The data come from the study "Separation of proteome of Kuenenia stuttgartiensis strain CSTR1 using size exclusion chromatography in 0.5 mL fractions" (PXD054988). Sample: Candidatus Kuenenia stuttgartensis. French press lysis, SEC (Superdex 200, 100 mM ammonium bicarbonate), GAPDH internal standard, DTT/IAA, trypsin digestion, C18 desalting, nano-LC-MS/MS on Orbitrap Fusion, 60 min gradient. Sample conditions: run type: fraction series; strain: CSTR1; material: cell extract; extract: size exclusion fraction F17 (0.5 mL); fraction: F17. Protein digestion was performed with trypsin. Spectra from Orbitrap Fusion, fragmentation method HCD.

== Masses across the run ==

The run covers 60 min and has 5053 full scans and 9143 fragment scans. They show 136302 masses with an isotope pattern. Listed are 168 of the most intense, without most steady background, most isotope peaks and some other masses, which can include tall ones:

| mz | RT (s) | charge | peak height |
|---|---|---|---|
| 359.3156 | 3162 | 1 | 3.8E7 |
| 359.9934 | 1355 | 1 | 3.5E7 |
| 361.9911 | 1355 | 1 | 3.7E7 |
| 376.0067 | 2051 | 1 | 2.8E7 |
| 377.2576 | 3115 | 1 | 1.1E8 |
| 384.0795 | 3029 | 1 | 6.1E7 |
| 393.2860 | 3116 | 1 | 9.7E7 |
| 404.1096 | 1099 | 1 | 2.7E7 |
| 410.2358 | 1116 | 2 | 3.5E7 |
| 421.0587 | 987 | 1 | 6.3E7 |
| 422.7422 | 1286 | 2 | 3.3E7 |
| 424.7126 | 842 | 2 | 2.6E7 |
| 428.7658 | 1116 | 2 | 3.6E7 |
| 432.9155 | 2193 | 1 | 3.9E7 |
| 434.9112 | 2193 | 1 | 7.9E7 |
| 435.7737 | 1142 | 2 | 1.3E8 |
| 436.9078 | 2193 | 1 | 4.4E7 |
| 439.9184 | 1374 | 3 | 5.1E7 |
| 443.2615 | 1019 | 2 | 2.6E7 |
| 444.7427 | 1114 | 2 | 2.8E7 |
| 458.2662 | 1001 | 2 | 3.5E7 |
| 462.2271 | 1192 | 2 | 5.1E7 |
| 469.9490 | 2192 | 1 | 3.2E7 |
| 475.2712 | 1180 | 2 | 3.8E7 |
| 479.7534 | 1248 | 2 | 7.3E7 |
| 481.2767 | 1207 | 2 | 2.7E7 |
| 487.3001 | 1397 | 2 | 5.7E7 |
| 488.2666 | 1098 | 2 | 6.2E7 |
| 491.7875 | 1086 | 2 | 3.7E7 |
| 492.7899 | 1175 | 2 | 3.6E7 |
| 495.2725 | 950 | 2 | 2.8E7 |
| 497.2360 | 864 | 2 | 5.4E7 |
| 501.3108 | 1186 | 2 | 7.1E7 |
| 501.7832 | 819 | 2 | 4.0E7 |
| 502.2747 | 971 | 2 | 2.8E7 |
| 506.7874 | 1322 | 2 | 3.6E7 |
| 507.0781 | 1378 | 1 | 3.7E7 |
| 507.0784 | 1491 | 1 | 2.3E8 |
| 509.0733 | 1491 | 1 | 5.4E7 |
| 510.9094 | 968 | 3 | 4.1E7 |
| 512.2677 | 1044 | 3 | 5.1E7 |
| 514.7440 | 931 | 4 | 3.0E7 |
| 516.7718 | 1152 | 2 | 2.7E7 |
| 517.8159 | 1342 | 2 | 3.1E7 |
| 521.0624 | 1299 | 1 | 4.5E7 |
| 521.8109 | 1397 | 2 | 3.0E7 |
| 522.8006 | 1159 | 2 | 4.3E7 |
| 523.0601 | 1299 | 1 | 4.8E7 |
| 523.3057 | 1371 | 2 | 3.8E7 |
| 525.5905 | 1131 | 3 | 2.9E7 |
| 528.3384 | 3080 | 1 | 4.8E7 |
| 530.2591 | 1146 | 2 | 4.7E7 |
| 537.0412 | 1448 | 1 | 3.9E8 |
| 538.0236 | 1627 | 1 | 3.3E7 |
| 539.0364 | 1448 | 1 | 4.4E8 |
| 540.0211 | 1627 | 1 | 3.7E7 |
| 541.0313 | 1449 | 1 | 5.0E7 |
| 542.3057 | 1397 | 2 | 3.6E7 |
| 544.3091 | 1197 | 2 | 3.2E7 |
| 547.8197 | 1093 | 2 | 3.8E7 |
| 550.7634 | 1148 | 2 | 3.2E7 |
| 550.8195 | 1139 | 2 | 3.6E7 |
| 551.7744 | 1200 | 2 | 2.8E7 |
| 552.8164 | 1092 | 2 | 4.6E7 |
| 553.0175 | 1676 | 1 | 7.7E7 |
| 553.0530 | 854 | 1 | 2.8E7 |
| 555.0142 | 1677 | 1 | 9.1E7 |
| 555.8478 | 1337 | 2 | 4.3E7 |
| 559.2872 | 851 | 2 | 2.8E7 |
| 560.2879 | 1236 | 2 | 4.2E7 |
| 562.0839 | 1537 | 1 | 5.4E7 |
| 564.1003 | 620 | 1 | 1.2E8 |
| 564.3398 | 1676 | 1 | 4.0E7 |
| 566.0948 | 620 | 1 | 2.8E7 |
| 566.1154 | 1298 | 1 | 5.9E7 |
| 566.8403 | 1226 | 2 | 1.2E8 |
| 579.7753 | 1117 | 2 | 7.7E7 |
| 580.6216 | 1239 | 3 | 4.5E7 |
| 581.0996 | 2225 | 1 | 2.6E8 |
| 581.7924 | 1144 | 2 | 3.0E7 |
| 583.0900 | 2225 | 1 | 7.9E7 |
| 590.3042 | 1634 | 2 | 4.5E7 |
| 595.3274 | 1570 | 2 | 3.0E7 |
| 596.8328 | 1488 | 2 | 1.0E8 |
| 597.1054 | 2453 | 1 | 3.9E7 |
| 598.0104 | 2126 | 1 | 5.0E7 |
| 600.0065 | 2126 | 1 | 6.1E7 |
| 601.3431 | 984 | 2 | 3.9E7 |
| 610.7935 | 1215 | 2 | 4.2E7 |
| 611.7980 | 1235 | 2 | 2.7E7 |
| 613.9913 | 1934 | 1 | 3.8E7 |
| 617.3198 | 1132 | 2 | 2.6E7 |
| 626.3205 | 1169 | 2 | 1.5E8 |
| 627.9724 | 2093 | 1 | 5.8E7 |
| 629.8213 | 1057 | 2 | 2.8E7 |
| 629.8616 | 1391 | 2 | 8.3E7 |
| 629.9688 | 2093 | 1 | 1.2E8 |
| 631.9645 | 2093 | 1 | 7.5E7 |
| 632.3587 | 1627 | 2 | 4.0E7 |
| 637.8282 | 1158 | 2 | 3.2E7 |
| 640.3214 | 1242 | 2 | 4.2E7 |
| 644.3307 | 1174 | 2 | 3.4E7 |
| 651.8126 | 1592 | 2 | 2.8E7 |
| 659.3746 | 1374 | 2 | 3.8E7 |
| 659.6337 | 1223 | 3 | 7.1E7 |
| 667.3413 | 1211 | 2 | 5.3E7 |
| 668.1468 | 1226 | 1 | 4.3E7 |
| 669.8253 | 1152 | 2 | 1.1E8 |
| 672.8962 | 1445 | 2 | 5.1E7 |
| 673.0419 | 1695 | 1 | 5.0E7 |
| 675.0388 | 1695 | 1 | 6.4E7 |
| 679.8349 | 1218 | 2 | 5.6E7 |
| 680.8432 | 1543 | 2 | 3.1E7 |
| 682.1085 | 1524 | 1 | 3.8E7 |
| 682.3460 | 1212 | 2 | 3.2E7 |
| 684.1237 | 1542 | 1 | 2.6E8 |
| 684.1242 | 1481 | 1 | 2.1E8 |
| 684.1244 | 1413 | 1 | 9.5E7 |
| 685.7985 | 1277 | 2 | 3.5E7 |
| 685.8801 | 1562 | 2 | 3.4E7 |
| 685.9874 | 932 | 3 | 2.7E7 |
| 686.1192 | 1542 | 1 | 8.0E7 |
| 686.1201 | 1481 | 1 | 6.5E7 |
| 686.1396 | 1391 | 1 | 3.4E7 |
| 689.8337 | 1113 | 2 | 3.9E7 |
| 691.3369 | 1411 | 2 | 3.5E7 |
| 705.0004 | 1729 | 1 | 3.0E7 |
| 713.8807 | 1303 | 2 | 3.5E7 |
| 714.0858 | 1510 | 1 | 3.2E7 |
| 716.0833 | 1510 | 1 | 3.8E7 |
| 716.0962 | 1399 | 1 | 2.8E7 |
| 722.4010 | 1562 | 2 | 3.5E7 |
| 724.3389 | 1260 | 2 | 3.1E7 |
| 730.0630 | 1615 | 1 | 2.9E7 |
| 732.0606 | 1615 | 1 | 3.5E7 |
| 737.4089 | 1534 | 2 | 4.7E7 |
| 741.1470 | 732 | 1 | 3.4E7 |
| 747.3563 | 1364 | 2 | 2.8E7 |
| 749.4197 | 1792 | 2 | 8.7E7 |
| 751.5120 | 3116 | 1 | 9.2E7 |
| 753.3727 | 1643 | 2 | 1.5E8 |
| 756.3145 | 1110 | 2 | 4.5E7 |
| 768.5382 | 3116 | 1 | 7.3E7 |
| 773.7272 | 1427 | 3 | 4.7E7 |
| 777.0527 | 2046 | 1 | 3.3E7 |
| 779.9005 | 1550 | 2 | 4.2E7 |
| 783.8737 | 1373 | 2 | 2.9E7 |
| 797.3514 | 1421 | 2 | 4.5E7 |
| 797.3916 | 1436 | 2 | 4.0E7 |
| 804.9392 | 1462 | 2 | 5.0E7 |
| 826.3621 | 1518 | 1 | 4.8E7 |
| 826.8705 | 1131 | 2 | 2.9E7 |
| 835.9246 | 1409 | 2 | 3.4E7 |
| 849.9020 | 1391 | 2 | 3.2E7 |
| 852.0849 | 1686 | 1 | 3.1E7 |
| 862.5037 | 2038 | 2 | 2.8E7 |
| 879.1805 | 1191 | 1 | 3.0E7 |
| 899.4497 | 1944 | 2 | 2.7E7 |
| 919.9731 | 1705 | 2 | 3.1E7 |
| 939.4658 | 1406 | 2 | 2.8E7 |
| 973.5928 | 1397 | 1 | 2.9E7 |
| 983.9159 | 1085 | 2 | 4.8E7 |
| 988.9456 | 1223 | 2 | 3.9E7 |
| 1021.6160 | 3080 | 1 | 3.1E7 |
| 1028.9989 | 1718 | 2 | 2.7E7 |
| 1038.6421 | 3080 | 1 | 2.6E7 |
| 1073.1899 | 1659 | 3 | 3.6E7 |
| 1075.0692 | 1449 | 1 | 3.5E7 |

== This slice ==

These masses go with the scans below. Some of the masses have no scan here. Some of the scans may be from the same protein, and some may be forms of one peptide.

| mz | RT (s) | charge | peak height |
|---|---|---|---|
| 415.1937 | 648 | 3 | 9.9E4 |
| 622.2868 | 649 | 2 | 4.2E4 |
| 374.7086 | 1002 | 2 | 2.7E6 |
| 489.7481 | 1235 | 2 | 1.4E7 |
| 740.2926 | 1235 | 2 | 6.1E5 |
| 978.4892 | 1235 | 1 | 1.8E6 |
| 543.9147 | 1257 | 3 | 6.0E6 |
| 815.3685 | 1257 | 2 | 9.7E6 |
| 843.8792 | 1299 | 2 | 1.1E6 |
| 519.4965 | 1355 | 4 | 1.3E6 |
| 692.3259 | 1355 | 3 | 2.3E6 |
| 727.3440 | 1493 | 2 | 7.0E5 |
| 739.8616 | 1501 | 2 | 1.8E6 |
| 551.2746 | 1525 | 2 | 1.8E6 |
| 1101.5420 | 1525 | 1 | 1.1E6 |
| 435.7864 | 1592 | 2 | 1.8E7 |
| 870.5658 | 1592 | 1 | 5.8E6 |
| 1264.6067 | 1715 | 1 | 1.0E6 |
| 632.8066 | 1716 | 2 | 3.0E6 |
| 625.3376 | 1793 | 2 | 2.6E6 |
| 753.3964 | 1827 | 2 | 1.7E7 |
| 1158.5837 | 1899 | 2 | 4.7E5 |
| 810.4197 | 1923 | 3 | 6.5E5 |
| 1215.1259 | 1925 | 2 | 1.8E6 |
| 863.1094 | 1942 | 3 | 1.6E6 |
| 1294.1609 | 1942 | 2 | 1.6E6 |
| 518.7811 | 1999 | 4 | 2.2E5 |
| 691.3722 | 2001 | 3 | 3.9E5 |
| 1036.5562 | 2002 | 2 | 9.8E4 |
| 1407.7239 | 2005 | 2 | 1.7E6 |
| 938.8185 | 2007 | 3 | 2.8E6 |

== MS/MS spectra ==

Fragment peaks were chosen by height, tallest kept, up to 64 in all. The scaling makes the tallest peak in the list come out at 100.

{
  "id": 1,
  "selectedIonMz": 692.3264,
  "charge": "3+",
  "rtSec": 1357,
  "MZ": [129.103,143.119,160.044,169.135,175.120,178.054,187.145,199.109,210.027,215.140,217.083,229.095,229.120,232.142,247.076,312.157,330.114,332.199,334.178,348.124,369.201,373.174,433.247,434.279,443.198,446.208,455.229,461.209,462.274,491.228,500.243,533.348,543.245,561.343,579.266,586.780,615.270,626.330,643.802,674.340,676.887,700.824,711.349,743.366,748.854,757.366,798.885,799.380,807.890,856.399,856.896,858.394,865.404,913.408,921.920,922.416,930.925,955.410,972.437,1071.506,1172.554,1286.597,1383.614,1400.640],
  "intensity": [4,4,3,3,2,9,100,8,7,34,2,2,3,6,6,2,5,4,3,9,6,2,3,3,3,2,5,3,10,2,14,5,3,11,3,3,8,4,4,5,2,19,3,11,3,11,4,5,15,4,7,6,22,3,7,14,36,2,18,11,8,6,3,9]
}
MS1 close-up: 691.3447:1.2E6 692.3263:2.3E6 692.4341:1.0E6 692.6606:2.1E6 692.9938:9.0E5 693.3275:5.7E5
Fragment matches: y1 (175.12), y2 (232.14), y3 (369.20), y4 (500.24), y5 (615.27), y6 (743.37), y7 (858.39), y8 (972.44), y9 (1071.51), y10 (1172.55), y10^2 (586.78), y11 (1286.60), y11^2 (643.80), y12 (1400.64), y12^2 (700.82), y13^2 (757.37), y14^2 (807.89), y15^2 (865.40), y16^2 (930.93), b2 (215.14), b4 (461.21), b16^2 (922.42), y8-NH3 (955.41), y12-NH3 (1383.61), y13-NH3^2 (748.85), y14-H2O^2 (798.89), y14-NH3^2 (799.38), y15-H2O^2 (856.40), y15-NH3^2 (856.90), y16-H2O^2 (921.92), b4-H2O (443.20), a2 (187.15), int DT (217.08), int NN (229.10), int MD (247.08), int MDT-H2O (330.11), int MDT (348.12)
Interpretation: TLMDTINNTVNDKDMHGR (confidence 0.99)

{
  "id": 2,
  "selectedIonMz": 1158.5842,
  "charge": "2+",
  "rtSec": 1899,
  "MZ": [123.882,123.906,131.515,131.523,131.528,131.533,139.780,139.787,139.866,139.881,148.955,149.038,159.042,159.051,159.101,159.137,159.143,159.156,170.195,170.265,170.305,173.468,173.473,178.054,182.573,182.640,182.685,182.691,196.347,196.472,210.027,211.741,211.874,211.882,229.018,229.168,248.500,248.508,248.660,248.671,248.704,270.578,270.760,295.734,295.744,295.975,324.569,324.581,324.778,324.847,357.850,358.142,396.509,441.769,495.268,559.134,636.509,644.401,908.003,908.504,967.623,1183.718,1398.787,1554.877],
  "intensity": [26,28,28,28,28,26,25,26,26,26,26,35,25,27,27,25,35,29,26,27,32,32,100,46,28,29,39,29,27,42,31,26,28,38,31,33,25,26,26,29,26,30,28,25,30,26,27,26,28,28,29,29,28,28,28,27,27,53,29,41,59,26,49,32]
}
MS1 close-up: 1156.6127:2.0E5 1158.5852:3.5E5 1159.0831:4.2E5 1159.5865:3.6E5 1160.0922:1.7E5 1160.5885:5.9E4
Fragment matches: y6 (644.40), y9 (967.62), y13 (1398.79), y15 (1554.88), y17^2 (908.00), y17^2 M+1 (908.50)
Interpretation: EAGEDPYGVESNTPIIGLDLVK (confidence 0.60); else something unlisted (confidence 0.40)

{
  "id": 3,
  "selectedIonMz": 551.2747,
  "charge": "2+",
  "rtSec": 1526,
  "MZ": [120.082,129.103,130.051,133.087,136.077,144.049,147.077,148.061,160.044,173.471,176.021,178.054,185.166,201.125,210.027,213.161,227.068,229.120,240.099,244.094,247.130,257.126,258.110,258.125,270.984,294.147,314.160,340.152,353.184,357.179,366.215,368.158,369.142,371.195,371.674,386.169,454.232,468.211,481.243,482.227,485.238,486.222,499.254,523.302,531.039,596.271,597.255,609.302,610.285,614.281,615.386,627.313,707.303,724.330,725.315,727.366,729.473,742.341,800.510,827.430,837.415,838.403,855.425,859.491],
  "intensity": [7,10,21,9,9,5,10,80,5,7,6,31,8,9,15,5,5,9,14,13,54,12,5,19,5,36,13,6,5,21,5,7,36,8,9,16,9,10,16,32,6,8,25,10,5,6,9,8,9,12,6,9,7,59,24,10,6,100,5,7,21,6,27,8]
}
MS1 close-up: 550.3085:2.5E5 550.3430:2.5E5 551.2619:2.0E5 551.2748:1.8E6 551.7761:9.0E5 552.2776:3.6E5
Fragment matches: y1 (148.06), y2 (247.13), b2 (257.13), b3 (386.17), b4 (499.25), b5 (627.31), b6 (742.34), b7 (855.43), y1-H2O (130.05), y2-H2O (229.12), b2-NH3 (240.10), b3-H2O (368.16), b3-NH3 (369.14), b4-H2O (481.24), b4-NH3 (482.23), b5-H2O (609.30), b5-NH3 (610.29), b6-H2O (724.33), b6-NH3 (725.32), b7-H2O (837.42), b7-NH3 (838.40), a7 (827.43), int LV-CO (185.17), int LV (213.16), int QD (244.09), int QE (258.11), int QEL-H2O (353.18), int LQD (357.18), int QEL (371.20), int ELQD (486.22)
Interpretation: QQELQDLVE (confidence 0.99)

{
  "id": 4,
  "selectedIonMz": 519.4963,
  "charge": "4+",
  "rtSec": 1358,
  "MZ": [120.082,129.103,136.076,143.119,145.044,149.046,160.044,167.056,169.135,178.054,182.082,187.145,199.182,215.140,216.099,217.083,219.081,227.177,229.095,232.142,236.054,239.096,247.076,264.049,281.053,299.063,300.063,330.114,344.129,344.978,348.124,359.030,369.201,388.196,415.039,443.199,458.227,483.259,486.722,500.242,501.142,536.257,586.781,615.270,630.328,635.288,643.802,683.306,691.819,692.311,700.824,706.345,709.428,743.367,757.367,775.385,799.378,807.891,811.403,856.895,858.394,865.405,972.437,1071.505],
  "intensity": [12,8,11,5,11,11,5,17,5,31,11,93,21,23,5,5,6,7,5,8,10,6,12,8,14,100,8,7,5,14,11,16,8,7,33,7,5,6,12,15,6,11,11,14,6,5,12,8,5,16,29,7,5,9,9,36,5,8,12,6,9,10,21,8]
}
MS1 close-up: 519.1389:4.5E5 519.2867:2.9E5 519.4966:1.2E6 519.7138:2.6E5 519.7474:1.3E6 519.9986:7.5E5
The same neutral mass as scan 1, in a different charge state and at about the same time. Shared peaks include that scan's y8, y9, y10^2, y11^2, y12^2, y13^2, y14^2 and y15^2.
Fragment matches: y2 (232.14), y3 (369.20), y4 (500.24), y5 (615.27), y6 (743.37), y7 (858.39), y8 (972.44), y8^2 (486.72), y9 (1071.51), y9^2 (536.26), y10^2 (586.78), y11^2 (643.80), y12^2 (700.82), y13^2 (757.37), y14^2 (807.89), y15^2 (865.41), b2 (215.14), y11-NH3^2 (635.29), y12-H2O^2 (691.82), y12-NH3^2 (692.31), y14-NH3^2 (799.38), y15-NH3^2 (856.90), b4-H2O (443.20), a2 (187.15), int NT (216.10), int DT (217.08), int MD-CO (219.08), int NN (229.10), int MD (247.08), int MDT-H2O (330.11), int MDT (348.12)
Interpretation: TLMDTINNTVNDKDMHGR (confidence 0.99)

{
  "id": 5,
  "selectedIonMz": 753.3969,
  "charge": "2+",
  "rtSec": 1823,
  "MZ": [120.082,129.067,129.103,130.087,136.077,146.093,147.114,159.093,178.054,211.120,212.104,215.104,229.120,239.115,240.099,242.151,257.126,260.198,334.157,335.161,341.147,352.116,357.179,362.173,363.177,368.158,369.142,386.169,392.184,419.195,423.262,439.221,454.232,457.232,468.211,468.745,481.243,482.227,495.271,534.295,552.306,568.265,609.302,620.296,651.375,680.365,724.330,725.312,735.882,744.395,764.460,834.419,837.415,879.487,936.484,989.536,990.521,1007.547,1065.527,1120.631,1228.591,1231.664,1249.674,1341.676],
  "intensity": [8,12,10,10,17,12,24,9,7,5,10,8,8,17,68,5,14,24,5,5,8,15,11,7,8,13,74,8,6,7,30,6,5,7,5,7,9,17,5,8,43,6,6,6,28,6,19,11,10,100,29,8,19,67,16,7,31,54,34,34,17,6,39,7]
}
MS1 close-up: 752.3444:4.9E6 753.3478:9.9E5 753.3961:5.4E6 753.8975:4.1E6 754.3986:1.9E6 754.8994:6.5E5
Against scan 3, this peptide measures about 404.24 Da heavier. Shared peaks include scan 3's b2 and b3. Moved by the same mass: that scan's y1 to 552.31 (y4 here), y2 to 651.38 (y5 here).
Fragment matches: y1 (147.11), y2 (260.20), y3 (423.26), y4 (552.31), y5 (651.38), y6 (764.46), y7 (879.49), y8 (1007.55), y9 (1120.63), y10 (1249.67), b2 (257.13), b3 (386.17), y1-H2O (129.10), y1-NH3 (130.09), y4-H2O (534.30), y8-H2O (989.54), y8-NH3 (990.52), y8-H2O^2 (495.27), y10-H2O (1231.66), y11-H2O^2 (680.37), b2-H2O (239.12), b2-NH3 (240.10), b3-H2O (368.16), b3-NH3 (369.14), b4-H2O (481.24), b4-NH3 (482.23), b5-H2O (609.30), b6-H2O (724.33), b6-NH3 (725.31), b7-H2O (837.42), b8-H2O (936.48), b9-H2O (1065.53), b10-H2O (1228.59), b11-H2O (1341.68), parent-H2O^2 (744.40), int DL (229.12), int LQ (242.15), int LQD (357.18), int VEY (392.18), int DLVE (457.23), Imm-Y (136.08)
Interpretation: QQELQDLVEYLK (confidence 0.99)

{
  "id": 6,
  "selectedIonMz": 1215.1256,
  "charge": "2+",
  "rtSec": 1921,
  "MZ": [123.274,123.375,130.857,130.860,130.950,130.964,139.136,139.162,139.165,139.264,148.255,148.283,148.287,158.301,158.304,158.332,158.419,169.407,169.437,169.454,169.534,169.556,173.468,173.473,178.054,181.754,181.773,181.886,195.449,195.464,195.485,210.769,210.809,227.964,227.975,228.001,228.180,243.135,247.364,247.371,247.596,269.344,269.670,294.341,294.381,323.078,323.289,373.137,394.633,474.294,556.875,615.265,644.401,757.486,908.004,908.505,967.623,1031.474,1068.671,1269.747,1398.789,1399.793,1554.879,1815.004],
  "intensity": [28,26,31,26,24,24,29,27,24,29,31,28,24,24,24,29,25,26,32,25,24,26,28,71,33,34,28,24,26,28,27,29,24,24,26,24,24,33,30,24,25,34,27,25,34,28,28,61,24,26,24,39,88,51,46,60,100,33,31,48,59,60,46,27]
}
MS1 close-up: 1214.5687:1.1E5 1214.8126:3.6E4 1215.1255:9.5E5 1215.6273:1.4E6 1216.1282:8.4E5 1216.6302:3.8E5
Fragment matches: y4 (474.29), y6 (644.40), y7 (757.49), y9 (967.62), y10 (1068.67), y12 (1269.75), y13 (1398.79), y15 (1554.88), y17 (1815.00), y17^2 (908.00), b2 (243.14), b6 (615.27), b10 (1031.47), int AGED (373.14), y17^2 M+1 (908.51), y13 M+1 (1399.79)
Interpretation: LEAGEDPYGVESNTPIIGLDLVK (confidence 0.90)

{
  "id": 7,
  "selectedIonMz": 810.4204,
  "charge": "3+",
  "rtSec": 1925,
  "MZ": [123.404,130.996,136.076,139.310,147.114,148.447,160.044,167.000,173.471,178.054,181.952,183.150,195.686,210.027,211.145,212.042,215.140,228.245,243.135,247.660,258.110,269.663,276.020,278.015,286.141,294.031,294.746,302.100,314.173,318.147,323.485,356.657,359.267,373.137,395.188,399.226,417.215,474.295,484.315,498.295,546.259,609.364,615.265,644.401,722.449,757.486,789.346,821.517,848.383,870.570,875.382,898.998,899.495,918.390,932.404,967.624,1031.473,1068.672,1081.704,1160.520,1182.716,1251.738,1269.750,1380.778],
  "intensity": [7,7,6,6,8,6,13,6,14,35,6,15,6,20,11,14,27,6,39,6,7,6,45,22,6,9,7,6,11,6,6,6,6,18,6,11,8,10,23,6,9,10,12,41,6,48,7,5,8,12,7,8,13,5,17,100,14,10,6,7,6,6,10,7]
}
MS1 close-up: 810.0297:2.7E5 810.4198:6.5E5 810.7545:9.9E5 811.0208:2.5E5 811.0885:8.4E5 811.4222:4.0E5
The same neutral mass as scan 6, at another charge and at about the same time. Recurring here: that scan's b6, b10, y4, y6, y7, y9, y10 and y12.
Fragment matches: y1 (147.11), y3 (359.27), y4 (474.30), y6 (644.40), y7 (757.49), y8 (870.57), y9 (967.62), y9^2 (484.32), y10 (1068.67), y11 (1182.72), y12 (1269.75), b2 (243.14), b3 (314.17), b6 (615.27), b8 (875.38), b9 (932.40), b10 (1031.47), b11 (1160.52), y12-H2O (1251.74), y13-H2O (1380.78), y17-H2O^2 (899.00), y17-NH3^2 (899.50), a2 (215.14), int PI-CO (183.15), int PI (211.15), int EAG (258.11), int GVE (286.14), int GED (302.10), int PYG (318.15), int AGED (373.14), int IGLD (399.23), int PYGV (417.22), int PYGVE (546.26), int PIIGLD (609.36), Imm-Y (136.08)
Interpretation: LEAGEDPYGVESNTPIIGLDLVK (confidence 0.99)

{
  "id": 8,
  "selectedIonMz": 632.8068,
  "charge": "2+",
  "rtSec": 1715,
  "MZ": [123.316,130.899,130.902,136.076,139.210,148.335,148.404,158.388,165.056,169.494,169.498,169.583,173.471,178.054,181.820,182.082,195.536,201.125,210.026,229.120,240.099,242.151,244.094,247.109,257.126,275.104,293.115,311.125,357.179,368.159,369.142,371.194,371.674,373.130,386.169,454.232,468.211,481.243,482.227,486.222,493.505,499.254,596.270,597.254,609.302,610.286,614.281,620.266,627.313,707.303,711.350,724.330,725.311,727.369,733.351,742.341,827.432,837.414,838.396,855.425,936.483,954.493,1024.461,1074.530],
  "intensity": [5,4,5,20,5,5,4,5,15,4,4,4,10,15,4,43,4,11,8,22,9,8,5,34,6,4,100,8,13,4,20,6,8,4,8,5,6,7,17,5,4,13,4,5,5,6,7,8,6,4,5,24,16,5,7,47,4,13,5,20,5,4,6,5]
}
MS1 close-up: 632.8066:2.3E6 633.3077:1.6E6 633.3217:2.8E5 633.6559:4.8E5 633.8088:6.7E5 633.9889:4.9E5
Compared with scan 3, this peptide measures about 163.06 Da heavier. The peaks in common include scan 3's b2, b3, b4, b5, b6 and b7. Shifted by that mass: that scan's y1 to 311.13 (y2 here).
Fragment matches: y1 (182.08), y2 (311.13), b2 (257.13), b3 (386.17), b4 (499.25), b5 (627.31), b6 (742.34), b7 (855.43), b8 (954.49), y2-H2O (293.12), b2-NH3 (240.10), b3-H2O (368.16), b3-NH3 (369.14), b4-H2O (481.24), b4-NH3 (482.23), b5-H2O (609.30), b5-NH3 (610.29), b6-H2O (724.33), b6-NH3 (725.31), b7-H2O (837.41), b7-NH3 (838.40), b8-H2O (936.48), a7 (827.43), int DL-CO (201.13), int DL (229.12), int LQ (242.15), int QD (244.09), int LQD (357.18), int QEL (371.19), int ELQD (486.22), Imm-Y (136.08)
Interpretation: QQELQDLVEY (confidence 0.99)

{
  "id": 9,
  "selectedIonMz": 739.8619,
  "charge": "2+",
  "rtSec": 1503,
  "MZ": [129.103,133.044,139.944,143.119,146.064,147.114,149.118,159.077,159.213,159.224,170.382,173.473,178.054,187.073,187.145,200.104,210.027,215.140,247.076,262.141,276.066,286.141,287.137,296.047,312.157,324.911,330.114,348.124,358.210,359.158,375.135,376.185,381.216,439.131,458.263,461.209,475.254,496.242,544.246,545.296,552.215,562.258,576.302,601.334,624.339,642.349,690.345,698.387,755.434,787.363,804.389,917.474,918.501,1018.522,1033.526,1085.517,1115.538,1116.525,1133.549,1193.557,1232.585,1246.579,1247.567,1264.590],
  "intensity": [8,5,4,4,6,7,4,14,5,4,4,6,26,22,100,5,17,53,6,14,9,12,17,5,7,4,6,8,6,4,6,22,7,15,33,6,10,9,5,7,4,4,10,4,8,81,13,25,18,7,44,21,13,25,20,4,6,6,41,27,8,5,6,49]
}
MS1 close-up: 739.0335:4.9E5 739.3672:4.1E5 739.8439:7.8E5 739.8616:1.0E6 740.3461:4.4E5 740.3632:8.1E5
Compared with scan 4, this peptide measures about 596.25 Da lighter. Recurring here: scan 4's b2. Moved by the same mass: scan 4's y7 to 262.14 (y2 here), y8 to 376.19 (y3 here), y9 to 475.25 (y4 here).
Fragment matches: y1 (147.11), y2 (262.14), y3 (376.19), y4 (475.25), y5 (576.30), y6 (690.35), y7 (804.39), y8 (917.47), y9 (1018.52), y10 (1133.55), y11 (1264.59), b2 (215.14), b4 (461.21), b5 (562.26), y1-H2O (129.10), y3-NH3 (359.16), y7-NH3 (787.36), y10-H2O (1115.54), y10-NH3 (1116.53), y11-H2O (1246.58), y11-NH3 (1247.57), b5-H2O (544.25), a2 (187.15), int MD (247.08), int MDT-H2O (330.11), int MDT (348.12)
Interpretation: TLMDTINNTVNDK (confidence 0.99)
Likely also present: TGQVAGAALDVFEEEPPKDNK (3+, m/z 739.03): b2 (159.08), b3 (287.14), y5 (601.33), y6 (698.39), y9 (1085.52), y10 (1232.59)

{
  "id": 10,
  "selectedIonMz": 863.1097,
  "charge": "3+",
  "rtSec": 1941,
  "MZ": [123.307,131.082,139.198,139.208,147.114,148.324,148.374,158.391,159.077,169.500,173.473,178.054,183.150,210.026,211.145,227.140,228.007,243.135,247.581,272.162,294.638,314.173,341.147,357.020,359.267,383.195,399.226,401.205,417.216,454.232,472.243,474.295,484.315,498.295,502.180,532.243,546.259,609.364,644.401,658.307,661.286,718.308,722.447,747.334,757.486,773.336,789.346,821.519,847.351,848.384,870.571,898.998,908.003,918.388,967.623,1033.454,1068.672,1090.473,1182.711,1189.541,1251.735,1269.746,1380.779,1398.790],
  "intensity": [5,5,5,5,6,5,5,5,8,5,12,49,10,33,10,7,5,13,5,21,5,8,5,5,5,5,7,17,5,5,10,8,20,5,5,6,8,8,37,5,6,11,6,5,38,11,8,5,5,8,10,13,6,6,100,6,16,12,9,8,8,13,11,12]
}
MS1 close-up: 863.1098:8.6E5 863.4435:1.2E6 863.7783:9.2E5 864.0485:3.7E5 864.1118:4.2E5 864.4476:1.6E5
Against scan 7, the neutral mass is about 158.07 Da heavier. The peaks in common include scan 7's y6, y7, y8, y9, y9^2, y10, y11 and y12. Moved by the same mass: scan 7's b2 to 401.21 (b4 here), b3 to 472.24 (b5 here), b6 to 773.34 (b8 here), b8 to 1033.45 (b10 here), b9 to 1090.47 (b11 here).
Fragment matches: y1 (147.11), y3 (359.27), y4 (474.30), y6 (644.40), y7 (757.49), y8 (870.57), y9 (967.62), y9^2 (484.32), y10 (1068.67), y11 (1182.71), y12 (1269.75), y13 (1398.79), y17^2 (908.00), b2 (159.08), b3 (272.16), b4 (401.21), b5 (472.24), b7 (658.31), b8 (773.34), b10 (1033.45), b11 (1090.47), b12 (1189.54), y12-H2O (1251.74), y13-H2O (1380.78), y17-H2O^2 (899.00), b4-H2O (383.20), b5-H2O (454.23), a2 (131.08), int PI-CO (183.15), int PI (211.15), int LE (243.14), int ALE (314.17), int IGLD (399.23), int PYGV (417.22), int PYGVE (546.26), int PIIGLD (609.36)
Interpretation: SALEAGEDPYGVESNTPIIGLDLVK (confidence 0.99)

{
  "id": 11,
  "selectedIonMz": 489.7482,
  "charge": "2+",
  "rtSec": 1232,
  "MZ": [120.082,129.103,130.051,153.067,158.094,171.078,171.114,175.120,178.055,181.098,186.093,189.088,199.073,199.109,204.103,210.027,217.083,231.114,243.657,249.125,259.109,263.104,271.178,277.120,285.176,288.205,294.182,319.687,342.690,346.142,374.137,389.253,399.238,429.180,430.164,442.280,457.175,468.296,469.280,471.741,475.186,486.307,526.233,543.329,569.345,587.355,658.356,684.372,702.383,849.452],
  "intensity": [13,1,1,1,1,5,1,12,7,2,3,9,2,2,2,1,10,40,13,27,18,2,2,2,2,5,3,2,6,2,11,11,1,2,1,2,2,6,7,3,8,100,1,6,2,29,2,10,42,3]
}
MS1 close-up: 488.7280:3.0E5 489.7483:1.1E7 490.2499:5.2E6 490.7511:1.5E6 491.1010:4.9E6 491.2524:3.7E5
Fragment matches: y1 (175.12), y2 (288.21), y3 (389.25), y4 (486.31), y4^2 (243.66), y5 (587.36), y5^2 (294.18), y6 (702.38), y7 (849.45), b2 (277.12), y1-NH3 (158.09), y2-NH3 (271.18), y4-H2O (468.30), y4-NH3 (469.28), y5-H2O (569.35), y5-H2O^2 (285.18), y6-H2O (684.37), y6-H2O^2 (342.69), b2-H2O (259.11), b3-H2O (374.14), b4-H2O (475.19), a2 (249.13), int TP-CO (171.11), int TP-H2O (181.10), int DT-CO (189.09), int DT-H2O (199.07), int TP (199.11), int DT (217.08), int FD (263.10), Imm-F (120.08)
Interpretation: EFDTPTLR (confidence 0.99)

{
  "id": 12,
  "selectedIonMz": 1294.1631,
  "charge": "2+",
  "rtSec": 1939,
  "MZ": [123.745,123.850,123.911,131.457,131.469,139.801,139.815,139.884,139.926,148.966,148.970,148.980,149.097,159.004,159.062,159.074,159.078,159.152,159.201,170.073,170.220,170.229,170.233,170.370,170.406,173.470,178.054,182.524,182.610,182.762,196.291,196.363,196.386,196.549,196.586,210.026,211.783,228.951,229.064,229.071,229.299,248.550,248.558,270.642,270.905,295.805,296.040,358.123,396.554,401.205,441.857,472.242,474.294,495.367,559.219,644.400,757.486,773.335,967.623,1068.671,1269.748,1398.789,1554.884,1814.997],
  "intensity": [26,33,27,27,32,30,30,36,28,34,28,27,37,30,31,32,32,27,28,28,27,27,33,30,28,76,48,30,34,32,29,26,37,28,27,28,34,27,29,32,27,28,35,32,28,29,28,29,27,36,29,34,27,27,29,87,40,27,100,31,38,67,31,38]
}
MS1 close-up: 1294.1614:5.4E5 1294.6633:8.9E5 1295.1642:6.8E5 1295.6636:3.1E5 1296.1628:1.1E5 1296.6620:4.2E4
The same neutral mass as scan 10, at another charge and at about the same time. The peaks in common include scan 10's b8, y4, y6, y7, y9, y10, y12 and y13.
Fragment matches: y4 (474.29), y6 (644.40), y7 (757.49), y9 (967.62), y10 (1068.67), y12 (1269.75), y13 (1398.79), y15 (1554.88), y17 (1815.00), b2 (159.08), b4 (401.21), b5 (472.24), b8 (773.34)
Interpretation: SALEAGEDPYGVESNTPIIGLDLVK (confidence 0.99)

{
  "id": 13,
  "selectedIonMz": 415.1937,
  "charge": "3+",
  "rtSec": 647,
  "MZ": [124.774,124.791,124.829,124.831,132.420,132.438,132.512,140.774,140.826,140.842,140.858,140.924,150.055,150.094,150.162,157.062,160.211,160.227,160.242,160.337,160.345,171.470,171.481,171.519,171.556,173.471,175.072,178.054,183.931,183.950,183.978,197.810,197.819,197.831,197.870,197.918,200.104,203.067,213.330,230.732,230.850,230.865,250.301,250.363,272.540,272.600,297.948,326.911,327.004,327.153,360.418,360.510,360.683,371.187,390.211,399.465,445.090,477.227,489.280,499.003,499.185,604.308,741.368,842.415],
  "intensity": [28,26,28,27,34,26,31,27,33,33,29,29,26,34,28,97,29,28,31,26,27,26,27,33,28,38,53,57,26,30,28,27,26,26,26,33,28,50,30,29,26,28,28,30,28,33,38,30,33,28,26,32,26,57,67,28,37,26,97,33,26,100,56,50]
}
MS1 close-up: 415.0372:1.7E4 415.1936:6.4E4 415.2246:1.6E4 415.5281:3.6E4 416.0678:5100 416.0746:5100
Fragment matches: y4 (390.21), y5 (489.28), y6 (604.31), y7 (741.37), y7^2 (371.19), y8 (842.42), b2 (203.07), y9-NH3^2 (477.23), a2 (175.07)
Interpretation: SDAQTHDVGTGR (confidence 0.99)

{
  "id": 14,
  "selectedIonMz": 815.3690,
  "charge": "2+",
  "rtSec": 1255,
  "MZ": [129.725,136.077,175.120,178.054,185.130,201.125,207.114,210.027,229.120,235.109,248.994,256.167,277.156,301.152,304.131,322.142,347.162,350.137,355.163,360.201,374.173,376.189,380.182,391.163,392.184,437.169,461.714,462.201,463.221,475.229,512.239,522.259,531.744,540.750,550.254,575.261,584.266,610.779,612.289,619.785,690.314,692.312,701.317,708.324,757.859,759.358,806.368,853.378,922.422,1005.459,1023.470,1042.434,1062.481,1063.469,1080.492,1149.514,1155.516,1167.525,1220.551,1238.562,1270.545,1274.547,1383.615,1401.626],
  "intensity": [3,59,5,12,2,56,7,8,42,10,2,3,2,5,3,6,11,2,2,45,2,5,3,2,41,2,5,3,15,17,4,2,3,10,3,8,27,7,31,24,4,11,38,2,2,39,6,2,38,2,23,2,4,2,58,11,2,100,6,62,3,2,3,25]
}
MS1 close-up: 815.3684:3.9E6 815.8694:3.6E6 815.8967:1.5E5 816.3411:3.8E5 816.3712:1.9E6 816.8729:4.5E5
Fragment matches: y1 (175.12), y4 (360.20), y5 (475.23), y6 (612.29), y7 (759.36), y7^2 (380.18), y8 (922.42), y8^2 (461.71), y9 (1023.47), y9^2 (512.24), y10 (1080.49), y10^2 (540.75), y11 (1167.53), y11^2 (584.27), y12 (1238.56), y12^2 (619.79), y13 (1401.63), y13^2 (701.32), y14^2 (757.86), b2 (229.12), b3 (392.18), b4 (463.22), b5 (550.25), b7 (708.32), b10 (1155.52), b11 (1270.55), y9-H2O (1005.46), y10-H2O (1062.48), y10-NH3 (1063.47), y10-H2O^2 (531.74), y11-H2O (1149.51), y11-H2O^2 (575.26), y12-H2O (1220.55), y12-H2O^2 (610.78), y13-H2O (1383.62), y13-H2O^2 (692.31), b3-H2O (374.17), b7-H2O (690.31), b8-H2O (853.38), a2 (201.13), a5 (522.26), parent-H2O^2 (806.37), int YA-CO (207.11), int YA (235.11), int IY (277.16), int YAS-H2O (304.13), int YAS (322.14), Imm-Y (136.08)
Interpretation: DIYASGTYFHDGGAR (confidence 0.99)

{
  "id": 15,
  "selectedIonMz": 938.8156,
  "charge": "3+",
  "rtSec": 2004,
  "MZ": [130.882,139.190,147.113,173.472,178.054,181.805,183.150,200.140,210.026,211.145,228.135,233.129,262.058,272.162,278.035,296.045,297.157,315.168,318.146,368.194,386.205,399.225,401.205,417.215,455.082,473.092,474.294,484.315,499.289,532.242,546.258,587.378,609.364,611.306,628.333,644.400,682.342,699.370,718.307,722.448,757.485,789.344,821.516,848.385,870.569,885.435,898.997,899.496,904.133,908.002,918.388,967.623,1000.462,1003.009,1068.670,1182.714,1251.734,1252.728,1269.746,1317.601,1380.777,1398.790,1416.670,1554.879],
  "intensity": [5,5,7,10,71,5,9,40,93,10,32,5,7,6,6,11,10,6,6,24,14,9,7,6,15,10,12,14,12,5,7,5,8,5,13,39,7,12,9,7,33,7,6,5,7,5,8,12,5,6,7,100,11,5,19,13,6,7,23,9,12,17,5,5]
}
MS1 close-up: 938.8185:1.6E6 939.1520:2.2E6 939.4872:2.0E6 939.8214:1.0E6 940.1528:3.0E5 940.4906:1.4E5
Against scan 12, the neutral mass is about 227.11 Da heavier. Shared peaks include that scan's y4, y6, y7, y9, y10, y12, y13 and y15. Moved by the same mass: that scan's b4 to 628.33 (b6 here), b5 to 699.37 (b7 here), b8 to 1000.46 (b10 here).
Fragment matches: y1 (147.11), y4 (474.29), y5 (587.38), y6 (644.40), y7 (757.49), y8 (870.57), y9 (967.62), y9^2 (484.32), y10 (1068.67), y11 (1182.71), y12 (1269.75), y13 (1398.79), y15 (1554.88), y17^2 (908.00), b2 (228.14), b3 (315.17), b4 (386.21), b5 (499.29), b6 (628.33), b7 (699.37), b9 (885.44), b10 (1000.46), b13 (1317.60), b14 (1416.67), y12-H2O (1251.73), y12-NH3 (1252.73), y13-H2O (1380.78), y17-H2O^2 (899.00), y17-NH3^2 (899.50), b3-H2O (297.16), b4-H2O (368.19), b6-NH3 (611.31), b7-NH3 (682.34), a2 (200.14), int PI-CO (183.15), int PI (211.15), int ISA (272.16), int PYG (318.15), int IGLD (399.23), int SALE (401.21), int PYGV (417.22), int PYGVE (546.26), int PIIGLD (609.36)
Interpretation: NISALEAGEDPYGVESNTPIIGLDLVK (confidence 0.99)

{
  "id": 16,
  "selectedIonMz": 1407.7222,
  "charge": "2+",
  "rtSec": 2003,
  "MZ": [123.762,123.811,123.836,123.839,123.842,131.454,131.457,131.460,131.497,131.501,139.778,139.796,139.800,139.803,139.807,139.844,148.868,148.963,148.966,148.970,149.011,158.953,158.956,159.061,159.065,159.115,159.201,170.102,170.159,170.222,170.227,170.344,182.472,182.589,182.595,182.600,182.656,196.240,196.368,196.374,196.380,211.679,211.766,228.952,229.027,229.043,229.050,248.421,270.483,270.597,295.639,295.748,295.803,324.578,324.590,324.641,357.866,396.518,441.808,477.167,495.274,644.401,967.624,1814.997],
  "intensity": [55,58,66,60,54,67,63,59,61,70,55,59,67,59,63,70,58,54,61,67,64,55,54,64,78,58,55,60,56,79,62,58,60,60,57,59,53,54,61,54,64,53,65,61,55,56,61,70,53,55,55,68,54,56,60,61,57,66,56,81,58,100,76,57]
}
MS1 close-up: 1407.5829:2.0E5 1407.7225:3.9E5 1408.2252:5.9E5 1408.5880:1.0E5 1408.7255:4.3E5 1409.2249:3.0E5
Compared with scan 12, the neutral mass is about 227.12 Da heavier. The peaks in common include scan 12's y6, y9 and y17.
Fragment matches: y6 (644.40), y9 (967.62), y17 (1815.00)
Interpretation: NISALEAGEDPYGVESNTPIIGLDLVK (confidence 0.60); else something unlisted (confidence 0.40)

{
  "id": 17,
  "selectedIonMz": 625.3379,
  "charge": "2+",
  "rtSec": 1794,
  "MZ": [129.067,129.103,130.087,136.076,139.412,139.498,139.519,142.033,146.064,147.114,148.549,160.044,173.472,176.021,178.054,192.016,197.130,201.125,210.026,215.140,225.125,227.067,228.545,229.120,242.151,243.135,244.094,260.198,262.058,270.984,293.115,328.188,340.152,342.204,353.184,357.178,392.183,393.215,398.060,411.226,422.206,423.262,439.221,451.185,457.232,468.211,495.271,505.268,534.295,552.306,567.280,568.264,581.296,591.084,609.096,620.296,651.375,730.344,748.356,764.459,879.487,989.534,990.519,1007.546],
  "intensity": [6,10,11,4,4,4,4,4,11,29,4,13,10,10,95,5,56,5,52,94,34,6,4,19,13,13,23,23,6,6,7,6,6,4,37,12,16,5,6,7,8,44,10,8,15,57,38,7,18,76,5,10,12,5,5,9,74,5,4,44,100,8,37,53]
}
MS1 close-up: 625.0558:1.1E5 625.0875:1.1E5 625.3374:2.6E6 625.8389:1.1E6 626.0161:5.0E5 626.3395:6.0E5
Compared with scan 5, the neutral mass is about 256.12 Da lighter. The peaks in common include scan 5's y1, y2, y3, y4, y5, y6, y7 and y8.
Fragment matches: y1 (147.11), y2 (260.20), y3 (423.26), y4 (552.31), y5 (651.38), y6 (764.46), y7 (879.49), y8 (1007.55), b2 (243.14), y1-H2O (129.10), y1-NH3 (130.09), y4-H2O (534.30), y8-H2O (989.53), y8-NH3 (990.52), y8-H2O^2 (495.27), b2-H2O (225.13), b3-H2O (353.18), b4-H2O (468.21), b5-H2O (581.30), a2 (215.14), int DL-CO (201.13), int DL (229.12), int LQ (242.15), int QD (244.09), int EY (293.12), int DLV (328.19), int LVE (342.20), int LQD (357.18), int VEY (392.18), int DLVE (457.23), int LVEY (505.27), Imm-Y (136.08)
Interpretation: ELQDLVEYLK (confidence 0.99)

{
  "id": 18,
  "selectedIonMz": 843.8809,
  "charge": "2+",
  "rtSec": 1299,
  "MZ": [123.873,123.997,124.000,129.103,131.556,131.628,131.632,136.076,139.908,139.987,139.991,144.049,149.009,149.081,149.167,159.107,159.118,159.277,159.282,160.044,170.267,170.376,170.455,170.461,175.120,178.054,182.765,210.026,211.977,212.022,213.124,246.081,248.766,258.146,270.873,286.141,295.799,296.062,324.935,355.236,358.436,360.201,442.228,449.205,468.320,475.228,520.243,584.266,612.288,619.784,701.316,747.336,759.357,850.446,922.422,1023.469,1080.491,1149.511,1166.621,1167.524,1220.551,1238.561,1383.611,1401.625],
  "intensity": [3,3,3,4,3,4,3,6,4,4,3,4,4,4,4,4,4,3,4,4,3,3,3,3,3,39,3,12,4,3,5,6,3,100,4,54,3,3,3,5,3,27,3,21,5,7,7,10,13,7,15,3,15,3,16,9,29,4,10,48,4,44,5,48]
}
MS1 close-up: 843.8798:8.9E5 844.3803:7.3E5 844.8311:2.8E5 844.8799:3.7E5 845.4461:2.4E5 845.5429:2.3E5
Fragment matches: y1 (175.12), y4 (360.20), y5 (475.23), y6 (612.29), y7 (759.36), y8 (922.42), y9 (1023.47), y10 (1080.49), y11 (1167.52), y11^2 (584.27), y12 (1238.56), y12^2 (619.78), y13 (1401.63), y13^2 (701.32), b2 (286.14), b3 (449.21), b4 (520.24), y11-H2O (1149.51), y12-H2O (1220.55), y13-H2O (1383.61), b7-H2O (747.34), a2 (258.15), Imm-Y (136.08)
Interpretation: [Carbamidomethyl]-DIYASGTYFHDGGAR (confidence 0.50); else D[Carbamidomethyl]IYASGTYFHDGGAR (confidence 0.10); else something unlisted (confidence 0.40)
The fragments leave the site open.

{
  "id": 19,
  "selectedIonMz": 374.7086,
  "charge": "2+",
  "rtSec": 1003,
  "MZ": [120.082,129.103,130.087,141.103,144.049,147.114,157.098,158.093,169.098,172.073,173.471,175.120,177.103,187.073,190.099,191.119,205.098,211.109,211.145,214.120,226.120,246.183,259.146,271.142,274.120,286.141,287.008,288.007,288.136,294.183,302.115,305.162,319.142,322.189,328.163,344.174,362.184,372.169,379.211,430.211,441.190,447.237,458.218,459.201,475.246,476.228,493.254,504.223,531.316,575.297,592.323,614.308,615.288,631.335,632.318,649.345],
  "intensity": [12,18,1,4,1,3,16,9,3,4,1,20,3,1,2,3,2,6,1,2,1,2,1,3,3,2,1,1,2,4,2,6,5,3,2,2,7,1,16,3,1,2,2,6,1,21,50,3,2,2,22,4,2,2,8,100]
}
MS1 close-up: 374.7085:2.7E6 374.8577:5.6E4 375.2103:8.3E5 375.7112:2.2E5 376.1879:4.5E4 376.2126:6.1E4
Fragment matches: y1 (175.12), y2 (322.19), y3 (379.21), y4 (493.25), y5 (592.32), y6 (649.35), b2 (157.10), y1-NH3 (158.09), y2-NH3 (305.16), y3-NH3 (362.18), y4-H2O (475.25), y4-NH3 (476.23), y5-NH3 (575.30), y6-NH3 (632.32), a2 (129.10), int NG (172.07), int GF-CO (177.10), int GF (205.10), int VN (214.12), int GVN (271.14), int NGF (319.14), int GVNG (328.16), Imm-F (120.08)
Interpretation: VGVNGFR (confidence 0.99)

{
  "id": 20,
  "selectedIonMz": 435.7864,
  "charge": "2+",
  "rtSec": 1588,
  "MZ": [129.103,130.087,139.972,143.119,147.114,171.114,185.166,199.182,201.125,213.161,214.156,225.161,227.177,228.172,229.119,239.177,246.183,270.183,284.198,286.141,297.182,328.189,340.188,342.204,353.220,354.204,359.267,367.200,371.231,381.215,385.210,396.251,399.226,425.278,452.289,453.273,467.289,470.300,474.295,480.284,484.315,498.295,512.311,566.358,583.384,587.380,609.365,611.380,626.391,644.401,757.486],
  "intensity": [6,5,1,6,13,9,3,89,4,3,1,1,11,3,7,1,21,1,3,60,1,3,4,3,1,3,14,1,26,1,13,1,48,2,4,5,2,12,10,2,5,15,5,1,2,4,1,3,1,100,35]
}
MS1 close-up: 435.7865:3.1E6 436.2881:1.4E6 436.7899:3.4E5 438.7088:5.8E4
Relative to scan 6, this peptide measures about 1558.68 Da lighter. Shared peaks include scan 6's y4, y6 and y7.
Fragment matches: y1 (147.11), y2 (246.18), y3 (359.27), y4 (474.30), y5 (587.38), y6 (644.40), y7 (757.49), b2 (227.18), b3 (284.20), b5 (512.31), y1-H2O (129.10), y1-NH3 (130.09), y2-H2O (228.17), y6-H2O (626.39), a2 (199.18), a5 (484.32), int IG-CO (143.12), int IG (171.11), int LV-CO (185.17), int LD-CO (201.13), int LV (213.16), int LD (229.12), int GLD (286.14), int DLV (328.19), int LDL (342.20), int IGLD (399.23)
Interpretation: IIGLDLVK (confidence 0.99)

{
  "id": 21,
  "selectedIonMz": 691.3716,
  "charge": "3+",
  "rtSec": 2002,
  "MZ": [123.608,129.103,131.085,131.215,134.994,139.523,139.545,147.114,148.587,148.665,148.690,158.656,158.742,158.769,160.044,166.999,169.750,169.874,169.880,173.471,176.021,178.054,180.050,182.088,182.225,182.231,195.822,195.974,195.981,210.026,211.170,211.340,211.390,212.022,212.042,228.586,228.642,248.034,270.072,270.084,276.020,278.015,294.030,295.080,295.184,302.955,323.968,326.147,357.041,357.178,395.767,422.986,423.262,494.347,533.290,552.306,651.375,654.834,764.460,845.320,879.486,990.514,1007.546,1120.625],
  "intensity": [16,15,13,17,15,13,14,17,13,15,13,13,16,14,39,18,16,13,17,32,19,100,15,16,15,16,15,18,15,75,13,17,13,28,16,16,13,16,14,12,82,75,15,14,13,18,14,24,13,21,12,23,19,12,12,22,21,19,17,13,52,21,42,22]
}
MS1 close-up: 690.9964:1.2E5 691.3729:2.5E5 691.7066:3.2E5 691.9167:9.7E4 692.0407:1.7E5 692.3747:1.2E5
Relative to scan 5, this peptide measures about 566.31 Da heavier. Recurring here: that scan's y1, y3, y4, y5, y6, y7, y8 and y9.
Fragment matches: y1 (147.11), y3 (423.26), y4 (552.31), y5 (651.38), y6 (764.46), y7 (879.49), y8 (1007.55), y9 (1120.63), b3 (326.15), b9^2 (533.29), b11^2 (654.83), y1-H2O (129.10), y8-NH3 (990.51), int LQD (357.18)
Interpretation: TSHLKQQELQDLVEYLK (confidence 0.99)

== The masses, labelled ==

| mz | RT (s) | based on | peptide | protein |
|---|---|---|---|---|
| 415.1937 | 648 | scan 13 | SDAQTHDVGTGR | kuste2860 |
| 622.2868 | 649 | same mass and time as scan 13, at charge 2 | SDAQTHDVGTGR | kuste2860 |
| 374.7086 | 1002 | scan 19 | VGVNGFR | kuste2860 |
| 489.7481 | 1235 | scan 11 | EFDTPTLR | kuste2860 |
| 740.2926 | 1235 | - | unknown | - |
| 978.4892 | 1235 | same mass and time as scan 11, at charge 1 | EFDTPTLR | kuste2860 |
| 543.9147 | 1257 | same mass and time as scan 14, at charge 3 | DIYASGTYFHDGGAR | kuste2860 |
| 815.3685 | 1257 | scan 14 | DIYASGTYFHDGGAR | kuste2860 |
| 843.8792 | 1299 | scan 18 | [Carbamidomethyl]-DIYASGTYFHDGGAR (only a guess) | kuste2860, if the peptide is right |
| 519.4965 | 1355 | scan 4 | TLMDTINNTVNDKDMHGR | kuste2860 |
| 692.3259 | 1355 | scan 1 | TLMDTINNTVNDKDMHGR | kuste2860 |
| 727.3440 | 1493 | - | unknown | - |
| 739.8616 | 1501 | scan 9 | TLMDTINNTVNDK | kuste2860 |
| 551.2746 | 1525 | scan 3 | QQELQDLVE | kuste2860 |
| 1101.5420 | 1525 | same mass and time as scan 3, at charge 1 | QQELQDLVE | kuste2860 |
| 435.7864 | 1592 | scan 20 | IIGLDLVK | kuste2860 |
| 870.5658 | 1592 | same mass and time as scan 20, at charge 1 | IIGLDLVK | kuste2860 |
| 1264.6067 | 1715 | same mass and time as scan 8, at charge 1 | QQELQDLVEY | kuste2860 |
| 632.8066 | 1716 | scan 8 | QQELQDLVEY | kuste2860 |
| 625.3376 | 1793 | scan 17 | ELQDLVEYLK | kuste2860 |
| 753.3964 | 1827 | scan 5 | QQELQDLVEYLK | kuste2860 |
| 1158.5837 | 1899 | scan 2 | EAGEDPYGVESNTPIIGLDLVK (uncertain) | kuste2860, if the peptide is right |
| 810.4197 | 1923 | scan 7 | LEAGEDPYGVESNTPIIGLDLVK | kuste2860 |
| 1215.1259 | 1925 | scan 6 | LEAGEDPYGVESNTPIIGLDLVK | kuste2860 |
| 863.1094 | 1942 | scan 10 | SALEAGEDPYGVESNTPIIGLDLVK | kuste2860 |
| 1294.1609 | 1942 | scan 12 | SALEAGEDPYGVESNTPIIGLDLVK | kuste2860 |
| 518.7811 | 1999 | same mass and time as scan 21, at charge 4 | TSHLKQQELQDLVEYLK | kuste2860 |
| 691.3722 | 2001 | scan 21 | TSHLKQQELQDLVEYLK | kuste2860 |
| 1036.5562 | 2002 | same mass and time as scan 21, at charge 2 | TSHLKQQELQDLVEYLK | kuste2860 |
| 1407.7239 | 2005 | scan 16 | NISALEAGEDPYGVESNTPIIGLDLVK (uncertain) | kuste2860, if the peptide is right |
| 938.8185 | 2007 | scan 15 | NISALEAGEDPYGVESNTPIIGLDLVK | kuste2860 |

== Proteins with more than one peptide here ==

- Scans 1, 3, 4, 5, 6, 7, 8, 9, 10, 11, 12, 13, 14, 15, 17, 19, 20 and 21: 15 peptides of Hydrazine synthase subunit gamma (kuste2860, Q1Q0T3, Kuenenia stuttgartiensis). These scans cover residues 241-259 and 267-351 of its 353 residues. Scans 2, 16 and 18 may belong here too.